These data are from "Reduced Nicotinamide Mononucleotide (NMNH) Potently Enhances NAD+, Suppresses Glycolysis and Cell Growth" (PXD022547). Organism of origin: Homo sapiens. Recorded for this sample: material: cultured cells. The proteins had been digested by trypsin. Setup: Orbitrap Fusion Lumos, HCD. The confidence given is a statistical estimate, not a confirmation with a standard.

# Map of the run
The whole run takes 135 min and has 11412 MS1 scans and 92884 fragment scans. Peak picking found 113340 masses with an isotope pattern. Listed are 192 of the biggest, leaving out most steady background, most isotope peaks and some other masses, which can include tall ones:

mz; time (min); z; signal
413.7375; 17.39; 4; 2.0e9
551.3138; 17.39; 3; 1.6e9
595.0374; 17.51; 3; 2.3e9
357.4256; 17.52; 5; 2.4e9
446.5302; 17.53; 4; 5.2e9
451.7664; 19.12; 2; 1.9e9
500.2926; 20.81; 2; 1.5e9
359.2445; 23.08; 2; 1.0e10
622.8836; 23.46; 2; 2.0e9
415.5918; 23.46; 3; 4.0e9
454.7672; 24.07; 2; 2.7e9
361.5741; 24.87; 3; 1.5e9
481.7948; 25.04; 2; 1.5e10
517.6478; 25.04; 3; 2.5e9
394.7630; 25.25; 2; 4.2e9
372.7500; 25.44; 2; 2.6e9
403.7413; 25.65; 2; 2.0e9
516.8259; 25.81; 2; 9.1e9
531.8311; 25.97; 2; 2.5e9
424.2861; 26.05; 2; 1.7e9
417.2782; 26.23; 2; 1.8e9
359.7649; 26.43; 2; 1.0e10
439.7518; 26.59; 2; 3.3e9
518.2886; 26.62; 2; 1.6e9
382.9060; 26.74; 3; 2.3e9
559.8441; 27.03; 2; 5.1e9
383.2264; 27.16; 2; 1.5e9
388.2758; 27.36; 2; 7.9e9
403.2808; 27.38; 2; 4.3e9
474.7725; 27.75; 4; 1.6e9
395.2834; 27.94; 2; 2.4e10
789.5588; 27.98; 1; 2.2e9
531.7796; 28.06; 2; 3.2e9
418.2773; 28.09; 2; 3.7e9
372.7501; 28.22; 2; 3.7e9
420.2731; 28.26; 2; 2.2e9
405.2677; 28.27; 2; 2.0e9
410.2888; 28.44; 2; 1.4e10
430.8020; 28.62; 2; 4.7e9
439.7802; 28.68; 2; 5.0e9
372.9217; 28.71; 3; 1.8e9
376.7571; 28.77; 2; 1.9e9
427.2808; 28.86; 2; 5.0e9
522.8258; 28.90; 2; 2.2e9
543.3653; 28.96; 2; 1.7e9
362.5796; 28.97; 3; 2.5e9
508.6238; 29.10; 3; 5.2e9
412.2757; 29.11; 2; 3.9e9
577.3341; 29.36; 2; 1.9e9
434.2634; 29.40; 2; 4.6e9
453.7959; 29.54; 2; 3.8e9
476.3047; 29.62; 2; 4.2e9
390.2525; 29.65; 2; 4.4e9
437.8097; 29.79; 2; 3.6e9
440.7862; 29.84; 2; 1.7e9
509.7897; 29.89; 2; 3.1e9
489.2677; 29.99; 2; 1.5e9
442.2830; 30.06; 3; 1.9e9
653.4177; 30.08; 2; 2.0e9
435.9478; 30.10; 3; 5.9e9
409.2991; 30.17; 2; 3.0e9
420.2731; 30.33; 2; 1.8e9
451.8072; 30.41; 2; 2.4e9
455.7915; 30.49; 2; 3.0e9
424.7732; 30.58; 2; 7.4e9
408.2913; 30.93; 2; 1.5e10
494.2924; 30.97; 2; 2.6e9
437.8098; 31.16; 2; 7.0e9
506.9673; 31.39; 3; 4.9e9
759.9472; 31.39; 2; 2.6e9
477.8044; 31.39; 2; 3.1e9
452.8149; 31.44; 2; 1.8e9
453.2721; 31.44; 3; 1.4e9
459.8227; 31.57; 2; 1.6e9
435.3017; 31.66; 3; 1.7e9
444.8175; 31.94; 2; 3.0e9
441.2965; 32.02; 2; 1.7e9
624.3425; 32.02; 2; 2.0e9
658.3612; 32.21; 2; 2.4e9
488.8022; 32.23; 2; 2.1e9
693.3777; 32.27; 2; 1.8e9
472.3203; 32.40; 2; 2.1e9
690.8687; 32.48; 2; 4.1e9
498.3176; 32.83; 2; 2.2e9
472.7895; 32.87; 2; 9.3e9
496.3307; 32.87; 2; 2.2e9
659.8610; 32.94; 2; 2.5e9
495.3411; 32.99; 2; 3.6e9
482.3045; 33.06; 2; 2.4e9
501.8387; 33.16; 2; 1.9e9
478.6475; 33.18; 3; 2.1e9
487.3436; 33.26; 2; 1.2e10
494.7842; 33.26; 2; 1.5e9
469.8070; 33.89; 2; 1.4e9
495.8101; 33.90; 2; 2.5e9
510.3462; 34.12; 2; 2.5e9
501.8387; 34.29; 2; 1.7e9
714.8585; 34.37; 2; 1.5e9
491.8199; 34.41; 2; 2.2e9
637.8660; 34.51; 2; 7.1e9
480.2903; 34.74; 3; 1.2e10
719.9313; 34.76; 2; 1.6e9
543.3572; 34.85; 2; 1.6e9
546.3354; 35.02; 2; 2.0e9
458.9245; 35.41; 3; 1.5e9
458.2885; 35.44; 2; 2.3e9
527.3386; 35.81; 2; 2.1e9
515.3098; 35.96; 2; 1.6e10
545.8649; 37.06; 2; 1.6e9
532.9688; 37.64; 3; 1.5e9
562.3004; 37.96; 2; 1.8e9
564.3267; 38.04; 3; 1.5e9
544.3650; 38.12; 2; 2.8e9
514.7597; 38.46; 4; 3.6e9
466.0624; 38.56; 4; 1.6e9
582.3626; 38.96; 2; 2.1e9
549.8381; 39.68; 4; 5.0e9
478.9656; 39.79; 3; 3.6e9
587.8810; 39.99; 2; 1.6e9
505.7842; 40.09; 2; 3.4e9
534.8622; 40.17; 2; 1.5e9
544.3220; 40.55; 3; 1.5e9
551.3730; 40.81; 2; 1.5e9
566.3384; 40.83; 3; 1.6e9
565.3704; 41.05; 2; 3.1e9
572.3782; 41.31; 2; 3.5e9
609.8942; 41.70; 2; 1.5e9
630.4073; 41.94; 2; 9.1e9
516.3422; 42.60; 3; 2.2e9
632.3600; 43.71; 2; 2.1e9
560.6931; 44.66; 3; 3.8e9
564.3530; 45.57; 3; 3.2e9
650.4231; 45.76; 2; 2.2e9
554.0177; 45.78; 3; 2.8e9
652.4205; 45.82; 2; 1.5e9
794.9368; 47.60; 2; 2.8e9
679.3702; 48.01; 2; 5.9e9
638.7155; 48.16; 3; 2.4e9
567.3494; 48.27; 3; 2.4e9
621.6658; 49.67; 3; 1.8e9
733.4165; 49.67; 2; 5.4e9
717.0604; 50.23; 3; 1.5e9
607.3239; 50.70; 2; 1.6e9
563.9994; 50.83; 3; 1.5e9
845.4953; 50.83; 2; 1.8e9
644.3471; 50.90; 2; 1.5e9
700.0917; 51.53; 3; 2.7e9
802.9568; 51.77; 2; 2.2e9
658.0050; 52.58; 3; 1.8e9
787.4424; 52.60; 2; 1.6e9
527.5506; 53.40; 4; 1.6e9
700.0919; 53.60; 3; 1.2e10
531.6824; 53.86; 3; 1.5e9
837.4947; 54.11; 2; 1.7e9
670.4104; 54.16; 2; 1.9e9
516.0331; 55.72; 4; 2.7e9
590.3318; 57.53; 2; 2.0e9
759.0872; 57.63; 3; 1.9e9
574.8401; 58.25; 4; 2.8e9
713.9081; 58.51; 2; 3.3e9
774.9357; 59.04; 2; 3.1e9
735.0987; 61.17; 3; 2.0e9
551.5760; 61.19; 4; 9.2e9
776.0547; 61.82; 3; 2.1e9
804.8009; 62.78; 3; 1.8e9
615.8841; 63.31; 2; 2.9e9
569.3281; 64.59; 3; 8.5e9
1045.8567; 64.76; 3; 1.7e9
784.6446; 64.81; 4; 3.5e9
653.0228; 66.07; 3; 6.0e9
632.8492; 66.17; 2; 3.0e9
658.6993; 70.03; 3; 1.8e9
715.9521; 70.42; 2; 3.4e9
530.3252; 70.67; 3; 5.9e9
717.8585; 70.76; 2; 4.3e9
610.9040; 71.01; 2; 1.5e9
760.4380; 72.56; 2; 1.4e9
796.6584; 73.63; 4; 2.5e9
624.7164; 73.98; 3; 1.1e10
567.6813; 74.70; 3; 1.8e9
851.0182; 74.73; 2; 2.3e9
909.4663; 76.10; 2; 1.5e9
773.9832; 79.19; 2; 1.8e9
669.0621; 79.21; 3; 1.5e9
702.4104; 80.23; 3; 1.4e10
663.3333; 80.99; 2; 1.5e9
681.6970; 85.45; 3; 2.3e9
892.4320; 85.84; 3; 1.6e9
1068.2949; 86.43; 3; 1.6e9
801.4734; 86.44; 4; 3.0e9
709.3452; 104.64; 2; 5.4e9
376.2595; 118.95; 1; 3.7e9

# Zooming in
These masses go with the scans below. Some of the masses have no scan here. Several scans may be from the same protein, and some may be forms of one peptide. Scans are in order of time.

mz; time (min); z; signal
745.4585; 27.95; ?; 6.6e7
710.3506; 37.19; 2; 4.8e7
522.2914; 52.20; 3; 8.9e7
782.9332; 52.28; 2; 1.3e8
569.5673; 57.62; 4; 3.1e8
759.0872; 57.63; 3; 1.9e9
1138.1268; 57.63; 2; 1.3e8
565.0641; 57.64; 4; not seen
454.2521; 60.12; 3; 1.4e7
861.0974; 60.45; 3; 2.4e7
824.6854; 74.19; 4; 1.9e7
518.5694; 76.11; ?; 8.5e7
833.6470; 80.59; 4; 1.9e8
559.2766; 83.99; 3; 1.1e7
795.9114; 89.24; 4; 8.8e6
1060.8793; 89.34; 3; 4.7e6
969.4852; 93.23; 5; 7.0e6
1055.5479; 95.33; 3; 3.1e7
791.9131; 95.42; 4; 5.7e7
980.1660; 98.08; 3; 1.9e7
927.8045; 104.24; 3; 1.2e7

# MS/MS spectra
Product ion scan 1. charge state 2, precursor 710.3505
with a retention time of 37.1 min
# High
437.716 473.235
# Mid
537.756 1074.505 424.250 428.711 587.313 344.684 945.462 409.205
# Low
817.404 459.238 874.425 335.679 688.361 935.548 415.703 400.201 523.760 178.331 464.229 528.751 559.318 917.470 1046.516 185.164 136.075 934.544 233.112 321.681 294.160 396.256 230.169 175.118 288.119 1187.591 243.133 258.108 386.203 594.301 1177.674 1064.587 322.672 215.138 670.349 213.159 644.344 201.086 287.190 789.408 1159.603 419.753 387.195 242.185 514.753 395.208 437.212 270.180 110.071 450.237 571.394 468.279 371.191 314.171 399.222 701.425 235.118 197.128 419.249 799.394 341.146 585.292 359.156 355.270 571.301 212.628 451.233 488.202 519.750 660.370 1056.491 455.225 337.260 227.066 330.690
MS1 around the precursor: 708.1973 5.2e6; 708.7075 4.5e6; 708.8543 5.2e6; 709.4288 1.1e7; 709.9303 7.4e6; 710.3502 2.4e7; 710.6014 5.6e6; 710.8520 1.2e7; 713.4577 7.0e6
Best candidate: (+229.16)-GHYTEGAELVD
Est. probability: 0.99
Fragment annotation:
mz,ion
437.716,b6++
473.235,b7++
537.756,b8++
1074.505,b8+
424.250,b2+
428.711,b6-H2O++
587.313,b3+
945.462,b7+
409.205,b5++
817.404,b5+
874.425,b6+
688.361,b4+
400.201,b5-H2O++
464.229,b7-H2O++
528.751,b8-H2O++
559.318,a3+
917.470,a7+
1046.516,a8+
185.164,LV-CO internal
136.075,Imm-Y
233.112,y2+
396.256,a2+
230.169,tag ion
288.119,TEG internal
1187.591,b9+
243.133,EL internal
258.108,EGA internal
594.301,b9++
215.138,EL-CO internal
670.349,b4-H2O+
213.159,LV internal
201.086,AE internal
287.190,b1+
789.408,a5+
110.071,Imm-H
371.191,GAEL internal
314.171,AEL internal
799.394,b5-H2O+
585.292,y6-H2O+
359.156,TEGA internal
660.370,a4+
1056.491,b8-H2O+

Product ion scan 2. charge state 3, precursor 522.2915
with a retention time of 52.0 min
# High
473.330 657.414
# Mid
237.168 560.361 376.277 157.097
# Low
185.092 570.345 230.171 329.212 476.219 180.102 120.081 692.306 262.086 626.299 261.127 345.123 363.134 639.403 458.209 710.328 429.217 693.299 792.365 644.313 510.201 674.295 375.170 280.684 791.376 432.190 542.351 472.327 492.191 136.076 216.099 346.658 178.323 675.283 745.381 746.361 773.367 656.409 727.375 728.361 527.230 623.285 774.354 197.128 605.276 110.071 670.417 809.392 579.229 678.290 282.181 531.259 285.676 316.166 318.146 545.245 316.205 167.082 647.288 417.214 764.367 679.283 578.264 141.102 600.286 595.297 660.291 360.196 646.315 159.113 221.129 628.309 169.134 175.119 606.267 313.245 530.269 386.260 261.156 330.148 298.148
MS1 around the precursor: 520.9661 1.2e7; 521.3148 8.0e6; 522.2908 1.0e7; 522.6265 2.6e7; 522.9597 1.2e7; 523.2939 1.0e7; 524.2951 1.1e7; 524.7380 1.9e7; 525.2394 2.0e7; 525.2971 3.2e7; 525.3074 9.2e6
Best candidate: IM(+15.99)NTFSVVPSPK(+229.16)
Est. probability: 0.99
Fragment annotation:
mz,ion
473.330,y2+
657.414,y4+
237.168,y2++
560.361,y3+
376.277,y1+
157.097,PS-CO internal
185.092,PS internal
230.171,tag ion
329.212,y4++
476.219,b4+
120.081,Imm-F
692.306,b6-H2O+
262.086,M(+15.99)N internal
261.127,b2+
345.123,M(+15.99)NT-H2O internal
363.134,M(+15.99)NT internal
639.403,y4-H2O+
458.209,b4-H2O+
693.299,b6-NH3+
792.365,b7-NH3+
510.201,M(+15.99)NTF internal
375.170,b3+
280.684,y3++
791.376,b7-H2O+
542.351,y3-H2O+
216.099,NT internal
623.285,b5+
197.128,b2-CH4SO+
605.276,b5-H2O+
809.392,b7+
167.082,PS-H2O internal

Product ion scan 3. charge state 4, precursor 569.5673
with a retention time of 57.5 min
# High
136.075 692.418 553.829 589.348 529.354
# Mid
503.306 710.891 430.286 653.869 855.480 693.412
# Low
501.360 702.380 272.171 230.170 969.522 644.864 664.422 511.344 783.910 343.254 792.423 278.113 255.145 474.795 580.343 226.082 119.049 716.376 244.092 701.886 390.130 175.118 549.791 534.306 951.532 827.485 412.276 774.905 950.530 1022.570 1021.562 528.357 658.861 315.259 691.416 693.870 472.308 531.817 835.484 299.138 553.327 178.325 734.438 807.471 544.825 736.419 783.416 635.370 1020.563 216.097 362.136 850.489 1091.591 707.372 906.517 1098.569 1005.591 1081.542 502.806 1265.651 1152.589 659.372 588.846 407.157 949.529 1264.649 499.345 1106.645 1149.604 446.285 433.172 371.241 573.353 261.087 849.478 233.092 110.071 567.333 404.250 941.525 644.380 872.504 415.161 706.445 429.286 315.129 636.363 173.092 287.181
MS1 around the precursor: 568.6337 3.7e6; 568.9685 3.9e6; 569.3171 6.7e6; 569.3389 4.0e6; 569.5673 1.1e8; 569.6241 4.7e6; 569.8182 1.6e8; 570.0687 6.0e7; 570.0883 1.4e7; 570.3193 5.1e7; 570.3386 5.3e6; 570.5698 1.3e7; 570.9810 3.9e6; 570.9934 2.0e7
Best candidate: (+229.16)-ISVYYNEATGGK(+229.16)YVPR
Est. probability: 0.99
Fragment annotation:
mz,ion
136.075,Imm-Y
692.418,b4+
553.829,y8++
589.348,y9++
529.354,b3+
503.306,y7++
710.891,y11++
430.286,b2+
653.869,y10++
855.480,b5+
501.360,a3+
702.380,y11-NH3++
272.171,y2+
230.170,tag ion
969.522,b6+
644.864,y10-H2O++
664.422,a4+
511.344,b3-H2O+
783.910,y12-NH3++
343.254,b1+
792.423,y12++
278.113,YN internal
255.145,y2-NH3+
474.795,y6++
580.343,y9-H2O++
226.082,NE-H2O internal
244.092,NE internal
701.886,y11-H2O++
175.118,y1+
534.306,y4+
827.485,a5+
412.276,b2-H2O+
315.259,a1+
472.308,GGK(+229.16) internal
544.825,y8-H2O++
783.416,y12-H2O++
635.370,GGK(+229.16)Y internal
216.097,TGG internal
1098.569,b7+
1081.542,b7-NH3+
407.157,YNE internal
1106.645,y8+
446.285,y5++
371.241,y3+
573.353,TGGK(+229.16) internal
941.525,a6+
315.129,NEA internal
173.092,AT internal

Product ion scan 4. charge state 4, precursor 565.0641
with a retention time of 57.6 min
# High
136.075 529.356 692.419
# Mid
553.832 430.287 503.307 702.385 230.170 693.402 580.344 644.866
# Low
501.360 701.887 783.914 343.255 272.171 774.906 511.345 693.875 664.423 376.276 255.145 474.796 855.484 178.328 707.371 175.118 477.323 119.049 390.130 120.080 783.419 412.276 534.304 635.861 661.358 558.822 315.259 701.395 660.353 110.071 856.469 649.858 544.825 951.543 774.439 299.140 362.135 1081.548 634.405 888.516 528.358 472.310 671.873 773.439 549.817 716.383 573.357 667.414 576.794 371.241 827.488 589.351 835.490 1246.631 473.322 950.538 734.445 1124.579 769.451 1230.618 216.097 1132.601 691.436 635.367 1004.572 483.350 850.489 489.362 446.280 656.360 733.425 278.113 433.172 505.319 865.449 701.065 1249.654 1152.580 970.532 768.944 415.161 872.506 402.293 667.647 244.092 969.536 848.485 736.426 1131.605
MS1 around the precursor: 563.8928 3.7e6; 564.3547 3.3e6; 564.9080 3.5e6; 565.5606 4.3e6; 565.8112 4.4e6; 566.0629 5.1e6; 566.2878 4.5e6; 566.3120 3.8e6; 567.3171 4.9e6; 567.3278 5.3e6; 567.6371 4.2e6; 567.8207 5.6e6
Against scan 3, the neutral mass is about 18.01 Da lighter. Recurring here: scan 3's b5+, y1+, y2+, y3+, y4+, y5++, y6++ and y7++. Shifted by that mass, divided by the ion's charge: scan 3's y8++ to 544.825, y9++ to 580.344, y10++ to 644.866, y11++ to 701.887, y12++ to 783.419.
Best candidate: (+229.16)-ISVYYNEAT(-18.01)GGK(+229.16)YVPR
Est. probability: 0.80
Not ruled out: (+229.16)-ISVYYNE(-18.01)ATGGK(+229.16)YVPR 0.05
Same sequence; the site is what is uncertain.
Fragment annotation (top candidate):
mz,ion
136.075,Imm-Y
529.356,b3+
692.419,b4+
430.287,b2+
503.307,y7++
230.170,tag ion
580.344,y9++
644.866,y10++
501.360,a3+
701.887,y11++
343.255,b1+
272.171,y2+
774.906,y12-NH3++
511.345,b3-H2O+
664.423,a4+
255.145,y2-NH3+
474.796,y6++
855.484,b5+
175.118,y1+
783.419,y12++
412.276,b2-H2O+
534.304,y4+
635.861,y10-H2O++
315.259,a1+
544.825,y8++
1081.548,b7-NH3+
472.310,GGK(+229.16) internal
371.241,y3+
827.488,a5+
216.097,NE-CO internal
446.280,y5++
278.113,YN internal
1152.580,b8-NH3+
402.293,a2+
244.092,NE internal

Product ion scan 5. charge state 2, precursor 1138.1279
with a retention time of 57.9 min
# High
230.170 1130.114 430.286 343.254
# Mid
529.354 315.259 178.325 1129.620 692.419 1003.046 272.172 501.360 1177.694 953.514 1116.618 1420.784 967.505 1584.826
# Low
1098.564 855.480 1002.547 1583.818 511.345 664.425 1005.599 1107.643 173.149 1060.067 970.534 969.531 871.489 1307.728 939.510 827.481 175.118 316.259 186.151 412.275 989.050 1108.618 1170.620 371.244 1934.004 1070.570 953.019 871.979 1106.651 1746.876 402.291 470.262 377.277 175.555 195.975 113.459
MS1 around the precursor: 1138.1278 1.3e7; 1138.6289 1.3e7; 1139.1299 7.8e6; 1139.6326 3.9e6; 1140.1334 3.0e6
Same neutral mass as scan 3, at another charge and at about the same time. The peaks in common include that scan's b4+, b5+, b6+, b7+, y1+, y2+, y3+ and y8+.
Best candidate: (+229.16)-ISVYYNEATGGK(+229.16)YVPR
Est. probability: 0.99
Fragment annotation:
mz,ion
230.170,tag ion
1130.114,precursor-NH3++ 13C
430.286,b2+
343.254,b1+
529.354,b3+
315.259,a1+
1129.620,precursor-NH3++
692.419,b4+
272.172,y2+
501.360,a3+
1177.694,y9+
1420.784,y11+
1584.826,y12+ 13C
1098.564,b7+
855.480,b5+
1002.547,b14++
1583.818,y12+
511.345,b3-H2O+
664.425,a4+
1005.599,y7+
970.534,b6+ 13C
969.531,b6+
871.489,b12++
175.118,y1+
412.275,b2-H2O+
371.244,y3+
1070.570,a7+
953.019,b13++
1106.651,y8+
1746.876,y13+
402.291,a2+

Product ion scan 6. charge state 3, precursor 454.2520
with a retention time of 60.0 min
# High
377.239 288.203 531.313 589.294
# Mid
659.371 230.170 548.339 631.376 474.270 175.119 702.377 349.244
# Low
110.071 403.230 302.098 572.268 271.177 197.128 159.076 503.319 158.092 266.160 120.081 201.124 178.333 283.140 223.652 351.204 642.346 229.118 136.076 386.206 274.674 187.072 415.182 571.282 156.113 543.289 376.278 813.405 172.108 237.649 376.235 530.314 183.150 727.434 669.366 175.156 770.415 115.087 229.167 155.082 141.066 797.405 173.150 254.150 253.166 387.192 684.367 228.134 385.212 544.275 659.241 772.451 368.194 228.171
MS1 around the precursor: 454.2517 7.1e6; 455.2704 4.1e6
Best candidate: (+229.16)-FPGQLN(+0.98)ADLR
Est. probability: 0.99
Fragment annotation:
mz,ion
377.239,b1+
288.203,y2+
531.313,b3+
589.294,y5+
659.371,b4+
230.170,tag ion
631.376,a4+
474.270,y4+
175.119,y1+
702.377,y6+
349.244,a1+
403.230,y3+
302.098,N(+0.98)AD internal
572.268,y5-NH3+
271.177,y2-NH3+
159.076,N(+0.98)A-CO internal
503.319,a3+
158.092,y1-NH3+
120.081,Imm-F
201.124,LN(+0.98)-CO internal
283.140,PGQ internal
642.346,b4-NH3+
229.118,LN(+0.98) internal
386.206,y3-NH3+
187.072,N(+0.98)A internal
415.182,LN(+0.98)AD internal
571.282,y5-H2O+
813.405,y7-NH3+
155.082,PG internal
684.367,y6-H2O+
772.451,b5+

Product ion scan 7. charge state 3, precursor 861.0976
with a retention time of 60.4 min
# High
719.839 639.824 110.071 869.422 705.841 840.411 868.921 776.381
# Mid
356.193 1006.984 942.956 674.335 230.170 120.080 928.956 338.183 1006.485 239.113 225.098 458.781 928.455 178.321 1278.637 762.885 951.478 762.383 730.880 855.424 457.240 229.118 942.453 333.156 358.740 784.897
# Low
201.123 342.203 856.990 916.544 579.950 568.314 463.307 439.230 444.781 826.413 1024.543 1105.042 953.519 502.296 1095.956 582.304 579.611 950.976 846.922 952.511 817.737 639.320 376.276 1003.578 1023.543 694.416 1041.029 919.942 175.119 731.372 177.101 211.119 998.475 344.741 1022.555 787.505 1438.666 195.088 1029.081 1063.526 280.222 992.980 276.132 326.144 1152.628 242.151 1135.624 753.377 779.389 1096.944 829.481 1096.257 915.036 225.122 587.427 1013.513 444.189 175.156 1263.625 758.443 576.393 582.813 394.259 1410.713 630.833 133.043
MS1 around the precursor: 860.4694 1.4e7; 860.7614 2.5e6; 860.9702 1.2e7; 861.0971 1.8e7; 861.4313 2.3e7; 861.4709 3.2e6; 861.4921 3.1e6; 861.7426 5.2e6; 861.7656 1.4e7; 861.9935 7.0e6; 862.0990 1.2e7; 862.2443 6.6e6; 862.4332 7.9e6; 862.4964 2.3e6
Best candidate: (+229.16)-K(+229.16)EAESC(+57.02)DC(+57.02)LQGFQLTHSL
Est. probability: 0.99
Fragment annotation:
mz,ion
719.839,b8++
639.824,b7++
110.071,Imm-H
869.422,b11++ 13C
840.411,b10++
868.921,b11++
776.381,b9++
356.193,y3+
1006.984,b13++ 13C
942.956,b12++ 13C
230.170,tag ion
120.080,Imm-F
338.183,y3-H2O+
1006.485,b13++
239.113,TH internal
225.098,HS internal
458.781,b4++
1278.637,b7+
855.424,precursor-NH3+++
457.240,y4+
942.453,b12++
333.156,QGF internal
358.740,b2++
201.123,y2-H2O+
916.544,b4+
439.230,y4-H2O+
1105.042,b15-NH3++
502.296,b5++
582.304,b6++
1003.578,b5+
211.119,TH-CO internal
787.505,b3+
1438.666,b8+
276.132,FQ internal
326.144,THS internal
242.151,LQ internal
587.427,b1+
1013.513,y9-NH3+
394.259,b3++
133.043,Imm-C(cam)

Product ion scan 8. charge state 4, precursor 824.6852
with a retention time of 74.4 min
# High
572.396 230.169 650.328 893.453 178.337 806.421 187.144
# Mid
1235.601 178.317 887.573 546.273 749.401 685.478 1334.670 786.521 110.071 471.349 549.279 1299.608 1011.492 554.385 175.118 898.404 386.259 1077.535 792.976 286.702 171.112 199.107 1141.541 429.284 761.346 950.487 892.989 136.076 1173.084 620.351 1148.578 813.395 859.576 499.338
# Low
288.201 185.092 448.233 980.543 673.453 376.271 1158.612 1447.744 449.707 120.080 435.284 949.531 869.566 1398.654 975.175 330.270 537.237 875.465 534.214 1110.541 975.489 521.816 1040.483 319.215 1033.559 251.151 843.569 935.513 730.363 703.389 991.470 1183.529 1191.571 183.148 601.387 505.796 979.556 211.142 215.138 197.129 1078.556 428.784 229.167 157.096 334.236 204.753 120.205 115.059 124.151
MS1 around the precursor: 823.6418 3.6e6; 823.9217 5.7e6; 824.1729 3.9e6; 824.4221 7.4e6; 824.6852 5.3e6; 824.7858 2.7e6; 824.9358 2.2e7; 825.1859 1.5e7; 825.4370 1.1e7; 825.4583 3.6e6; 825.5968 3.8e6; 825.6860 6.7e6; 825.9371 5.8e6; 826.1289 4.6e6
Best candidate: TLK(+229.16)LTTPTYGDLNHLVSATM(+15.99)SGVTTC(+57.02)LR
Est. probability: 0.99
Fragment annotation:
mz,ion
572.396,b3+
230.169,tag ion
650.328,y5+
893.453,y8+
806.421,y7+
187.144,a2+
1235.601,y12-CH4SO+
887.573,b6+
749.401,y6+
685.478,b4+
1334.670,y13-CH4SO+
786.521,b5+
110.071,Imm-H
471.349,LK(+229.16) internal
549.279,y4+
1299.608,y12+
554.385,b3-H2O+
175.118,y1+
1077.535,y10-CH4SO+
286.702,b3++
171.112,TP-CO internal
199.107,TP internal
1141.541,y10+
892.989,b14++
136.076,Imm-Y
1148.578,y11-CH4SO+
859.576,a6+
288.201,y2+
448.233,y3+
435.284,b6-H2O++
949.531,b15++
869.566,b6-H2O+
1398.654,y13+
1040.483,y9+
251.151,HL internal
215.138,b2+
197.129,b2-H2O+
157.096,GV internal
334.236,b4-H2O++

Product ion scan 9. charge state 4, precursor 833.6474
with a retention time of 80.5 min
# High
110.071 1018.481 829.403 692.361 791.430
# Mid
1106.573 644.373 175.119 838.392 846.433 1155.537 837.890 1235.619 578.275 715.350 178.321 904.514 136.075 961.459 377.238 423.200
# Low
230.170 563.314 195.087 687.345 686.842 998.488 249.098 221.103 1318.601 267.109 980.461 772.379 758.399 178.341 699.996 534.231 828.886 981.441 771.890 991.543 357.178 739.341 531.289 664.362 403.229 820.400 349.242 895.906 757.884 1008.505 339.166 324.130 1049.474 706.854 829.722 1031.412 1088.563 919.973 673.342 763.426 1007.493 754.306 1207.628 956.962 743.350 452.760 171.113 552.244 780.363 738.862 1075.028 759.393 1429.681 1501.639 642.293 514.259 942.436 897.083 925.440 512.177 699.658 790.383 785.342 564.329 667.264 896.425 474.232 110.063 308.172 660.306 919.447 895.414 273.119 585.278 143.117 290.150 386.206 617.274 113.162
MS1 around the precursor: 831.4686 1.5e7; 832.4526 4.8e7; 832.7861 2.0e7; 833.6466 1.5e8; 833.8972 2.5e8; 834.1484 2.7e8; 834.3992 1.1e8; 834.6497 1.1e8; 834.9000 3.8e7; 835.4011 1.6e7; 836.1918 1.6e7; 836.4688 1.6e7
Best candidate: (+229.16)-FWEVISDEHGIDPTGTYHGDSDLQLDR
Est. probability: 0.99
Fragment annotation:
mz,ion
110.071,Imm-H
1018.481,y9+
829.403,b12++
692.361,b3+
791.430,b4+
1106.573,b7+
644.373,y5+
175.119,y1+
838.392,y15++ 13C
846.433,y7+
1155.537,y10+
837.890,y15++
1235.619,b8+
578.275,y10++
715.350,b10++
904.514,b5+
136.075,Imm-Y
961.459,y8+
377.238,b1+
423.200,HGID internal
230.170,tag ion
563.314,b2+
195.087,HG internal
687.345,b9++ 13C
686.842,b9++
998.488,b16-H2O++
249.098,EH-H2O internal
1318.601,y11+
267.109,EH internal
980.461,y18++
699.996,y19+++ 13C
828.886,y15-H2O++
771.890,b11++
991.543,b6+
357.178,DLQ internal
531.289,y4+
664.362,a3+
403.229,y3+
820.400,b12-H2O++
349.242,a1+
324.130,EHG internal
1088.563,b7-H2O+
1007.493,b16++
1207.628,a8+
956.962,b15++
171.113,GI internal
780.363,y14-H2O++
759.393,y6+
1429.681,b10+
514.259,y4-NH3+
699.658,y19+++
308.172,HGI internal
919.447,b14-H2O++
273.119,y2-NH3+
143.117,GI-CO internal
290.150,y2+
386.206,y3-NH3+

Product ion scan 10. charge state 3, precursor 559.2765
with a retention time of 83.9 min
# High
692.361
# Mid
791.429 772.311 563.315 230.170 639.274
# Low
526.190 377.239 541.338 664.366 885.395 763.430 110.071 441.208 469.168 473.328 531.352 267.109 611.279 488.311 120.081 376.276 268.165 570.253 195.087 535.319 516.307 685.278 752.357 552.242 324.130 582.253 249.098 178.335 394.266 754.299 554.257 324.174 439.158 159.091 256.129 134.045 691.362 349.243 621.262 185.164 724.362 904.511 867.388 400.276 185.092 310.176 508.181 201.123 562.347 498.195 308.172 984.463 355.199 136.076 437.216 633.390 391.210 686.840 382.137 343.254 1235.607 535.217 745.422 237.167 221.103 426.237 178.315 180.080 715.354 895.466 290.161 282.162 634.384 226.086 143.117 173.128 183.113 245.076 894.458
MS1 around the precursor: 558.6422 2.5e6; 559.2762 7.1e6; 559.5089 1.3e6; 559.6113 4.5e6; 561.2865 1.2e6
Against scan 9, the neutral mass is about 1655.75 Da lighter. Shared peaks include scan 9's b1+, b2+, b3+, b4+, b5+, b8+, b9++ and b10++.
Best candidate: (+229.16)-FWEVISDEHGID
Est. probability: 0.99
Fragment annotation:
mz,ion
692.361,b3+
791.429,b4+
772.311,y7+
563.315,b2+
230.170,tag ion
377.239,b1+
664.366,a3+
885.395,y8+
763.430,a4+
110.071,Imm-H
441.208,y4+
469.168,SDEH internal
267.109,EH internal
120.081,Imm-F
570.253,y5+
195.087,HG internal
535.319,a2+
685.278,y6+
552.242,y5-H2O+
324.130,EHG internal
249.098,EH-H2O internal
754.299,y7-H2O+
439.158,DEHG internal
159.091,Imm-W
134.045,y1+
349.243,a1+
904.511,b5+
867.388,y8-H2O+
201.123,IS internal
308.172,HGI internal
984.463,y9+
437.216,EHGI internal
686.840,b9++
382.137,DEH internal
1235.607,b8+
715.354,b10++
173.128,IS-CO internal
183.113,IS-H2O internal
245.076,DE internal

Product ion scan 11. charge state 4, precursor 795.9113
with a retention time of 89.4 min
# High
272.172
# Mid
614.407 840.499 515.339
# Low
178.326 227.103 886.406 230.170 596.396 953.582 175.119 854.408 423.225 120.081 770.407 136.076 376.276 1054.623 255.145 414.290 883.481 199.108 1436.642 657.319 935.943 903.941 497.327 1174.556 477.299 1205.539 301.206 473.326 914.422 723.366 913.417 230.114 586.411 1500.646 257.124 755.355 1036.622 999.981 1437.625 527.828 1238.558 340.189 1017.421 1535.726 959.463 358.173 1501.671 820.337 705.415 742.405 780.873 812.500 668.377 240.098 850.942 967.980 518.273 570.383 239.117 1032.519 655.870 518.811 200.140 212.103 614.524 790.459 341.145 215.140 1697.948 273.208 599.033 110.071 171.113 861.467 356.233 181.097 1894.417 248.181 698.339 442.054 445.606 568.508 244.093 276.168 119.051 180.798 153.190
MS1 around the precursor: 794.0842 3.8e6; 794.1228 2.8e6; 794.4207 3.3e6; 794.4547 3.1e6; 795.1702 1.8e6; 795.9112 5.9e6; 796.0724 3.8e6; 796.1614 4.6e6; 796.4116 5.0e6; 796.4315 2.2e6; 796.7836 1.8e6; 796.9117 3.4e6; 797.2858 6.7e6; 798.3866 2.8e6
Best candidate: (+229.16)-ALTVPELTQQVFDAK(+229.16)NM(+15.99)MAAC(+57.02)DPR
Est. probability: 0.90
Not ruled out: (+229.16)-ALTVPELTQQVFDAK(+229.16)NMM(+15.99)AAC(+57.02)DPR 0.10
Same sequence; the site is what is uncertain.
Fragment annotation (top candidate):
mz,ion
272.172,y2+
614.407,b4+
840.499,b6+
515.339,b3+
227.103,PE internal
886.406,y13++
230.170,tag ion
596.396,b4-H2O+
953.582,b7+
175.119,y1+
854.408,y13-CH4SO++
120.081,Imm-F
1054.623,b8+
255.145,y2-NH3+
414.290,b2+
199.108,PE-CO internal
935.943,y14++
903.941,y14-CH4SO++
497.327,b3-H2O+
301.206,b1+
723.366,y11-CH4SO++
230.114,TQ internal
586.411,a4+
257.124,QQ internal
755.355,y11++
1036.622,b8-H2O+
999.981,y15++
340.189,PEL internal
1017.421,y9-CH4SO+
358.173,TQQ internal
820.337,y7+
812.500,a6+
212.103,TQ-H2O internal
215.140,LT internal
273.208,a1+

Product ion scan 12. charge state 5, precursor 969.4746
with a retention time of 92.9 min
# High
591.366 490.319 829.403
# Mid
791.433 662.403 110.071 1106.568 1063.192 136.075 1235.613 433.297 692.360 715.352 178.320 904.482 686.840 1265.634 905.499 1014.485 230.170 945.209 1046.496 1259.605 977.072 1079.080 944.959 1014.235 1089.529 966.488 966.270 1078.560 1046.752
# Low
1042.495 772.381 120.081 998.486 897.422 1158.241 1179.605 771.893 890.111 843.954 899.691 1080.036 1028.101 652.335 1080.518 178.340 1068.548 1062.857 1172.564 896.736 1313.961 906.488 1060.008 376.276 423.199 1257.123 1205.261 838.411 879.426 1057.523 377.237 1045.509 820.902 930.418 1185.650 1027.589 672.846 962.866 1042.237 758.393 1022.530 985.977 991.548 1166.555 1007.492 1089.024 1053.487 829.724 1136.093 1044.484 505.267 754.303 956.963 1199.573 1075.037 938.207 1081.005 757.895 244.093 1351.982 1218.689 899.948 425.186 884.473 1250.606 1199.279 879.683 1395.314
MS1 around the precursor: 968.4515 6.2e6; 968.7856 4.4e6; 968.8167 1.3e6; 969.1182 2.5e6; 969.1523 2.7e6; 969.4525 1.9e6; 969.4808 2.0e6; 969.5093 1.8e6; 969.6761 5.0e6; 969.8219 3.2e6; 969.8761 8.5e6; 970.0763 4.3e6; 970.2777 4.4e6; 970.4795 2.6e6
Relative to scan 9, the neutral mass is about 1511.78 Da heavier. Recurring here: scan 9's b7+, b8+, b9++, b10++, b11++, b12++, b15++ and b16++.
Best candidate: (+229.16)-FWEVISDEHGIDPTGTYHGDSDLQLDRISVYYNEATGGK(+229.16)
Est. probability: 0.98
Fragment annotation:
mz,ion
591.366,y4+
490.319,y3+
829.403,b12++
791.433,b4+
662.403,y5+
110.071,Imm-H
1106.568,b7+
1063.192,y27+++ 13C
136.075,Imm-Y
1235.613,b8+
433.297,y2+
692.360,b3+
715.352,b10++
686.840,b9++
1265.634,y21++
230.170,tag ion
1089.529,b17++ 13C
120.081,Imm-F
998.486,b16-H2O++
1179.605,y19++
771.893,b11++
843.954,y13++
1068.548,y8+
1062.857,y27+++
896.736,b22+++
1313.961,y34+++
376.276,y1+
423.199,HGID internal
1257.123,y21-NH3++
377.237,b1+
991.548,b6+
1007.492,b16++
1089.024,b17++
1136.093,y18++
956.963,b15++
244.093,NE internal

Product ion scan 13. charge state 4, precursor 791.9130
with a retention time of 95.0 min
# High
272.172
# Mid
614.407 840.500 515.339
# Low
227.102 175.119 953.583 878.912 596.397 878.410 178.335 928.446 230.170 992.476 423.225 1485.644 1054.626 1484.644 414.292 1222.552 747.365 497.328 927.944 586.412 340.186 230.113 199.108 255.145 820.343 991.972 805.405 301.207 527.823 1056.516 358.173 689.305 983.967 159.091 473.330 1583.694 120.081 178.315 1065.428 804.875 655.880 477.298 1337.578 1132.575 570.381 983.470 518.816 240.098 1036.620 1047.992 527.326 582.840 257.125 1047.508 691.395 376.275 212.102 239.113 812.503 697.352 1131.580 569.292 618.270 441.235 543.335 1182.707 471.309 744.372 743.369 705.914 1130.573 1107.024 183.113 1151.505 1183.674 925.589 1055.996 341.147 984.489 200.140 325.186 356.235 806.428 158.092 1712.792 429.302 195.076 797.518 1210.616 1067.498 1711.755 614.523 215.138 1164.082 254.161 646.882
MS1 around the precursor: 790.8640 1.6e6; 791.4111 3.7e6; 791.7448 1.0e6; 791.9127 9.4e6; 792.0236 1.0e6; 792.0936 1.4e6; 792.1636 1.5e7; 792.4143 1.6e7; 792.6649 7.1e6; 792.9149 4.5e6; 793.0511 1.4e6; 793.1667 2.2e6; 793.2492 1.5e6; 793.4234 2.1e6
Against scan 11, the neutral mass is about 15.99 Da lighter. Shared peaks include scan 11's b3+, b4+, b6+, b7+, b8+, y1+, y2+ and y7+. Moved by the same mass, divided by the ion's charge: scan 11's y11++ to 747.365, y13++ to 878.410, y14++ to 927.944, y15++ to 991.972.
Best candidate: (+229.16)-ALTVPELTQQVFDAK(+229.16)NMMAAC(+57.02)DPR
Est. probability: 0.99
Fragment annotation:
mz,ion
272.172,y2+
614.407,b4+
840.500,b6+
515.339,b3+
227.102,PE internal
175.119,y1+
953.583,b7+
878.912,y13++ 13C
596.397,b4-H2O+
878.410,y13++
928.446,y14++ 13C
230.170,tag ion
992.476,y15++ 13C
1054.626,b8+
414.292,b2+
747.365,y11++
497.328,b3-H2O+
927.944,y14++
586.412,a4+
340.186,PEL internal
230.113,TQ internal
199.108,PE-CO internal
255.145,y2-NH3+
820.343,y7+
991.972,y15++
301.207,b1+
358.173,TQQ internal
689.305,y6+
983.967,y15-NH3++ 13C
120.081,Imm-F
1065.428,y9+
804.875,y12++
983.470,y15-NH3++
1036.620,b8-H2O+
257.125,QQ internal
691.395,FDAK(+229.16) internal
212.102,TQ-H2O internal
812.503,a6+
697.352,PELTQQ internal
569.292,PELTQ internal
618.270,y5+
441.235,PELT internal
1182.707,b9+
925.589,a7+
1055.996,y16++
158.092,y1-NH3+
429.302,AK(+229.16) internal
215.138,LT internal
254.161,y2-H2O+

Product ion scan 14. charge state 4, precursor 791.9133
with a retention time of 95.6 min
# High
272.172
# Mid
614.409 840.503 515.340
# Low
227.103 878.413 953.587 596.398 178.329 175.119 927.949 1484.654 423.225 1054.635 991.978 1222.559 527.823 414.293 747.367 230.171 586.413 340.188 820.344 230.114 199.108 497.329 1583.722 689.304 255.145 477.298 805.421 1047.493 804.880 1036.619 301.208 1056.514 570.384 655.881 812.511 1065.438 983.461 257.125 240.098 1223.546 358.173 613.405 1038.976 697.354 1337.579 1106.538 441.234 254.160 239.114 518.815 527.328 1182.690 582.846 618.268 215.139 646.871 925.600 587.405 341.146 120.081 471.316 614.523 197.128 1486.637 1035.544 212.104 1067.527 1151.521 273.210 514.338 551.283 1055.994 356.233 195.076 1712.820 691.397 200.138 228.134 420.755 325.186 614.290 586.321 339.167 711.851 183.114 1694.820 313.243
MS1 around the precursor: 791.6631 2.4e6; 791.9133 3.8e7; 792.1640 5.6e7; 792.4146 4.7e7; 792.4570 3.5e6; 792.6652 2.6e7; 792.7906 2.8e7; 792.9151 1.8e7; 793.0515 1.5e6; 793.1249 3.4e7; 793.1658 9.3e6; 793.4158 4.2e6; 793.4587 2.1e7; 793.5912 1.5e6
The same precursor as scan 13. Recurring here: scan 13's y6+, y7+, y9+, y11++, y12++, y13++, y14++ and y15++.
Best candidate: (+229.16)-ALTVPELTQQVFDAK(+229.16)NMMAAC(+57.02)DPR
Est. probability: 0.99
Fragment annotation:
mz,ion
272.172,y2+
614.409,b4+
840.503,b6+
515.340,b3+
227.103,PE internal
878.413,y13++
953.587,b7+
596.398,b4-H2O+
175.119,y1+
927.949,y14++
1054.635,b8+
991.978,y15++
414.293,b2+
747.367,y11++
230.171,tag ion
586.413,a4+
340.188,PEL internal
820.344,y7+
230.114,TQ internal
199.108,PE-CO internal
497.329,b3-H2O+
689.304,y6+
255.145,y2-NH3+
1047.493,y16-NH3++
804.880,y12++
1036.619,b8-H2O+
301.208,b1+
812.511,a6+
1065.438,y9+
983.461,y15-NH3++
257.125,QQ internal
358.173,TQQ internal
697.354,PELTQQ internal
1106.538,y17++
441.234,PELT internal
254.160,y2-H2O+
1182.690,b9+
618.268,y5+
215.139,LT internal
925.600,a7+
120.081,Imm-F
197.128,VP internal
212.104,TQ-H2O internal
273.210,a1+
691.397,FDAK(+229.16) internal
200.138,QV-CO internal
228.134,QV internal
711.851,y10++

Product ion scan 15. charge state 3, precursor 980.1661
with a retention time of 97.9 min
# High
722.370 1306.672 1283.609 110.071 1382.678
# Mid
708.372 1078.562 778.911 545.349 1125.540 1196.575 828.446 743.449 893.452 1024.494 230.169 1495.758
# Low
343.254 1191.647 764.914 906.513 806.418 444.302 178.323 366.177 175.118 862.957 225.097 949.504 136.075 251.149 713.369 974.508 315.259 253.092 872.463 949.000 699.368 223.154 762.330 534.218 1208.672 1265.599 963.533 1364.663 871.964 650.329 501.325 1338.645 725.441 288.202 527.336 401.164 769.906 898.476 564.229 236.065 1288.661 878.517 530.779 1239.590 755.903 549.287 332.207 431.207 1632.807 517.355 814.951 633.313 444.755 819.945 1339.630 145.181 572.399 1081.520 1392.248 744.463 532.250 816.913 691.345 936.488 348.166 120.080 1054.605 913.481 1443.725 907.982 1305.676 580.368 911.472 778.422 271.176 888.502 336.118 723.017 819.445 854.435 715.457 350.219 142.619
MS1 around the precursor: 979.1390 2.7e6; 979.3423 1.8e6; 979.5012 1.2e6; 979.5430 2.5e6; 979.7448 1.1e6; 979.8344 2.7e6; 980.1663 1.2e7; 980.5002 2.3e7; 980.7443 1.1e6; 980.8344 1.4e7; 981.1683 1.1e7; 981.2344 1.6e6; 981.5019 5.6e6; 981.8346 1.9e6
Against scan 8, this peptide measures about 357.24 Da lighter. Recurring here: scan 8's y1+, y2+, y4+, y5+, y7+ and y8+.
Best candidate: (+229.16)-LTTPTYGDLN(+0.98)HLVSATMSGVTTC(+57.02)LR
Est. probability: 0.99
Fragment annotation:
mz,ion
722.370,b11++
1306.672,b10+
1283.609,y12+
110.071,Imm-H
1382.678,y13+
1078.562,b8+
778.911,b12++
545.349,b3+
1125.540,y10+
1196.575,y11+
828.446,b13++
743.449,b5+
893.452,y8+
1024.494,y9+
230.169,tag ion
1495.758,y14+
343.254,b1+
1191.647,b9+
906.513,b6+
806.418,y7+
444.302,b2+
366.177,LN(+0.98)H internal
175.118,y1+
862.957,b14-H2O++
225.097,N(+0.98)H-CO internal
949.504,b16-H2O++ 13C
136.075,Imm-Y
251.149,HL internal
713.369,b11-H2O++
315.259,a1+
253.092,N(+0.98)H internal
872.463,b14++ 13C
949.000,b16-H2O++
223.154,HL-CO internal
534.218,PTYGD internal
1265.599,y12-H2O+
963.533,b7+
1364.663,y13-H2O+
871.964,b14++
650.329,y5+
725.441,b5-H2O+
288.202,y2+
527.336,b3-H2O+
401.164,GDLN(+0.98) internal
769.906,b12-H2O++
898.476,b15-H2O++
1288.661,b10-H2O+
878.517,a6+
1239.590,y23-NH3++
549.287,y4+
431.207,y3-NH3+
1632.807,y15+
517.355,a3+
819.945,b13-H2O++ 13C
532.250,y4-NH3+
816.913,y15++
1443.725,b11+
271.176,y2-NH3+
888.502,b6-H2O+
336.118,YGD internal
819.445,b13-H2O++
715.457,a5+
350.219,HLV internal

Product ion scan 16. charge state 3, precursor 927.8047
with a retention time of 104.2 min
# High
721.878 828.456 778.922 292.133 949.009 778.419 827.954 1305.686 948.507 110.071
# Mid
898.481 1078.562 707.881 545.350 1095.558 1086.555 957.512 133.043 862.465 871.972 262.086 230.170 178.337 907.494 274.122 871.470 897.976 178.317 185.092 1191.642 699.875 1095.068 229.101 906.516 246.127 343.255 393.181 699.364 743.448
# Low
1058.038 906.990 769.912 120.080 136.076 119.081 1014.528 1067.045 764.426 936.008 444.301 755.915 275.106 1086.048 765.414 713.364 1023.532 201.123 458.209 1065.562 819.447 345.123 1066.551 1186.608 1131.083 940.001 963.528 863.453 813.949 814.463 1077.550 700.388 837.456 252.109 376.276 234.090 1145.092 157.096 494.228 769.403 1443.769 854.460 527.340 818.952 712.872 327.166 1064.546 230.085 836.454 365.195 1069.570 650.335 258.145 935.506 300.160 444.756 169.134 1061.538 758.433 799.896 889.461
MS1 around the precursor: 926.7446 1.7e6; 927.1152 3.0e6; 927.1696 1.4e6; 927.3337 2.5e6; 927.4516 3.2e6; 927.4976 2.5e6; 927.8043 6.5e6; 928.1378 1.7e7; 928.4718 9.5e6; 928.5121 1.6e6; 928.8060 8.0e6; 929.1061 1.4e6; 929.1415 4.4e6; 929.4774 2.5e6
Relative to scan 15, this peptide measures about 157.08 Da lighter. Recurring here: that scan's b1+, b2+, b3+, b5+, b6+, b7+, b8+ and b9+.
Best candidate: (+229.16)-LTTPTYGDLNHLVSATMSGVTTC(+57.02)L
Est. probability: 0.99
Fragment annotation:
mz,ion
721.878,b11++
828.456,b13++ 13C
778.922,b12++ 13C
292.133,y2+
949.009,b16-H2O++ 13C
778.419,b12++
827.954,b13++
1305.686,b10+
948.507,b16-H2O++
110.071,Imm-H
898.481,b15-NH3++
1078.562,b8+
545.350,b3+
1086.555,b19-NH3++
957.512,b16++
133.043,Imm-C(cam)
862.465,b14-H2O++
871.972,b14++ 13C
262.086,TC(+57.02) internal
230.170,tag ion
907.494,b15++ 13C
274.122,y2-H2O+
871.470,b14++
897.976,b15-H2O++
1191.642,b9+
1095.068,b19++
906.516,b6+
343.255,b1+
393.181,y3+
743.448,b5+
1058.038,b18-NH3++
906.990,b15++
769.912,b12-NH3++
136.076,Imm-Y
1014.528,b17-NH3++
1067.045,b18++ 13C
444.301,b2+
1086.048,b19-H2O++
713.364,b11-NH3++
201.123,VT internal
819.447,b13-NH3++
1066.551,b18++
1186.608,b21-NH3++
963.528,b7+
252.109,NH internal
234.090,TC(+57.02)-CO internal
157.096,GV internal
494.228,y4+
527.340,b3-H2O+
818.952,b13-H2O++
712.872,b11-H2O++
365.195,LNH internal
258.145,VSA internal

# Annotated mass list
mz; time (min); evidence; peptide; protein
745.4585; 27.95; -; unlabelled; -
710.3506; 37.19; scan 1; (+229.16)-GHYTEGAELVD; TUBB (or a close relative)
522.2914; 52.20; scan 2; IM(+15.99)NTFSVVPSPK(+229.16); TUBB (or a close relative)
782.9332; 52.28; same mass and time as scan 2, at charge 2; IM(+15.99)NTFSVVPSPK(+229.16); TUBB (or a close relative)
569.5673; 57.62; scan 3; (+229.16)-ISVYYNEATGGK(+229.16)YVPR; TUBB
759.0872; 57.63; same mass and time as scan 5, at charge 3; (+229.16)-ISVYYNEATGGK(+229.16)YVPR; TUBB
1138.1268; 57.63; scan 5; (+229.16)-ISVYYNEATGGK(+229.16)YVPR; TUBB
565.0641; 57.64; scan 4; (+229.16)-ISVYYNEAT(-18.01)GGK(+229.16)YVPR (site uncertain); TUBB
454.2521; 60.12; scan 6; (+229.16)-FPGQLN(+0.98)ADLR; TUBB (or a close relative)
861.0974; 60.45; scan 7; (+229.16)-K(+229.16)EAESC(+57.02)DC(+57.02)LQGFQLTHSL; TUBB (or a close relative)
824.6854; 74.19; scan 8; TLK(+229.16)LTTPTYGDLNHLVSATM(+15.99)SGVTTC(+57.02)LR; TUBB (or a close relative)
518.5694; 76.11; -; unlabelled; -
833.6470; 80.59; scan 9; (+229.16)-FWEVISDEHGIDPTGTYHGDSDLQLDR; TUBB
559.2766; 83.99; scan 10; (+229.16)-FWEVISDEHGID; TUBB (or a close relative)
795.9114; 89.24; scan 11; (+229.16)-ALTVPELTQQVFDAK(+229.16)NM(+15.99)MAAC(+57.02)DPR (site uncertain); TUBB
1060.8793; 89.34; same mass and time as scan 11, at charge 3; (+229.16)-ALTVPELTQQVFDAK(+229.16)NM(+15.99)MAAC(+57.02)DPR (site uncertain); TUBB
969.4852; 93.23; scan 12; (+229.16)-FWEVISDEHGIDPTGTYHGDSDLQLDRISVYYNEATGGK(+229.16); TUBB
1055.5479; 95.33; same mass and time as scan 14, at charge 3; (+229.16)-ALTVPELTQQVFDAK(+229.16)NMMAAC(+57.02)DPR; TUBB
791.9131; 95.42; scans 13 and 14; (+229.16)-ALTVPELTQQVFDAK(+229.16)NMMAAC(+57.02)DPR; TUBB
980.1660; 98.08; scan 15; (+229.16)-LTTPTYGDLN(+0.98)HLVSATMSGVTTC(+57.02)LR; TUBB (or a close relative)
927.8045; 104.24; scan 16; (+229.16)-LTTPTYGDLNHLVSATMSGVTTC(+57.02)L; TUBB (or a close relative)

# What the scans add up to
- Scans 1, 2, 3, 4, 5, 6, 7, 8, 9, 10, 11, 12, 13, 14, 15 and 16: 12 peptides of Tubulin beta chain (TUBB, P07437). These scans cover residues 20-62, 104-114, 122-139, 163-174, 214-251 and 283-306 of its 444 residues. 8 of the peptides could also come from a close relative.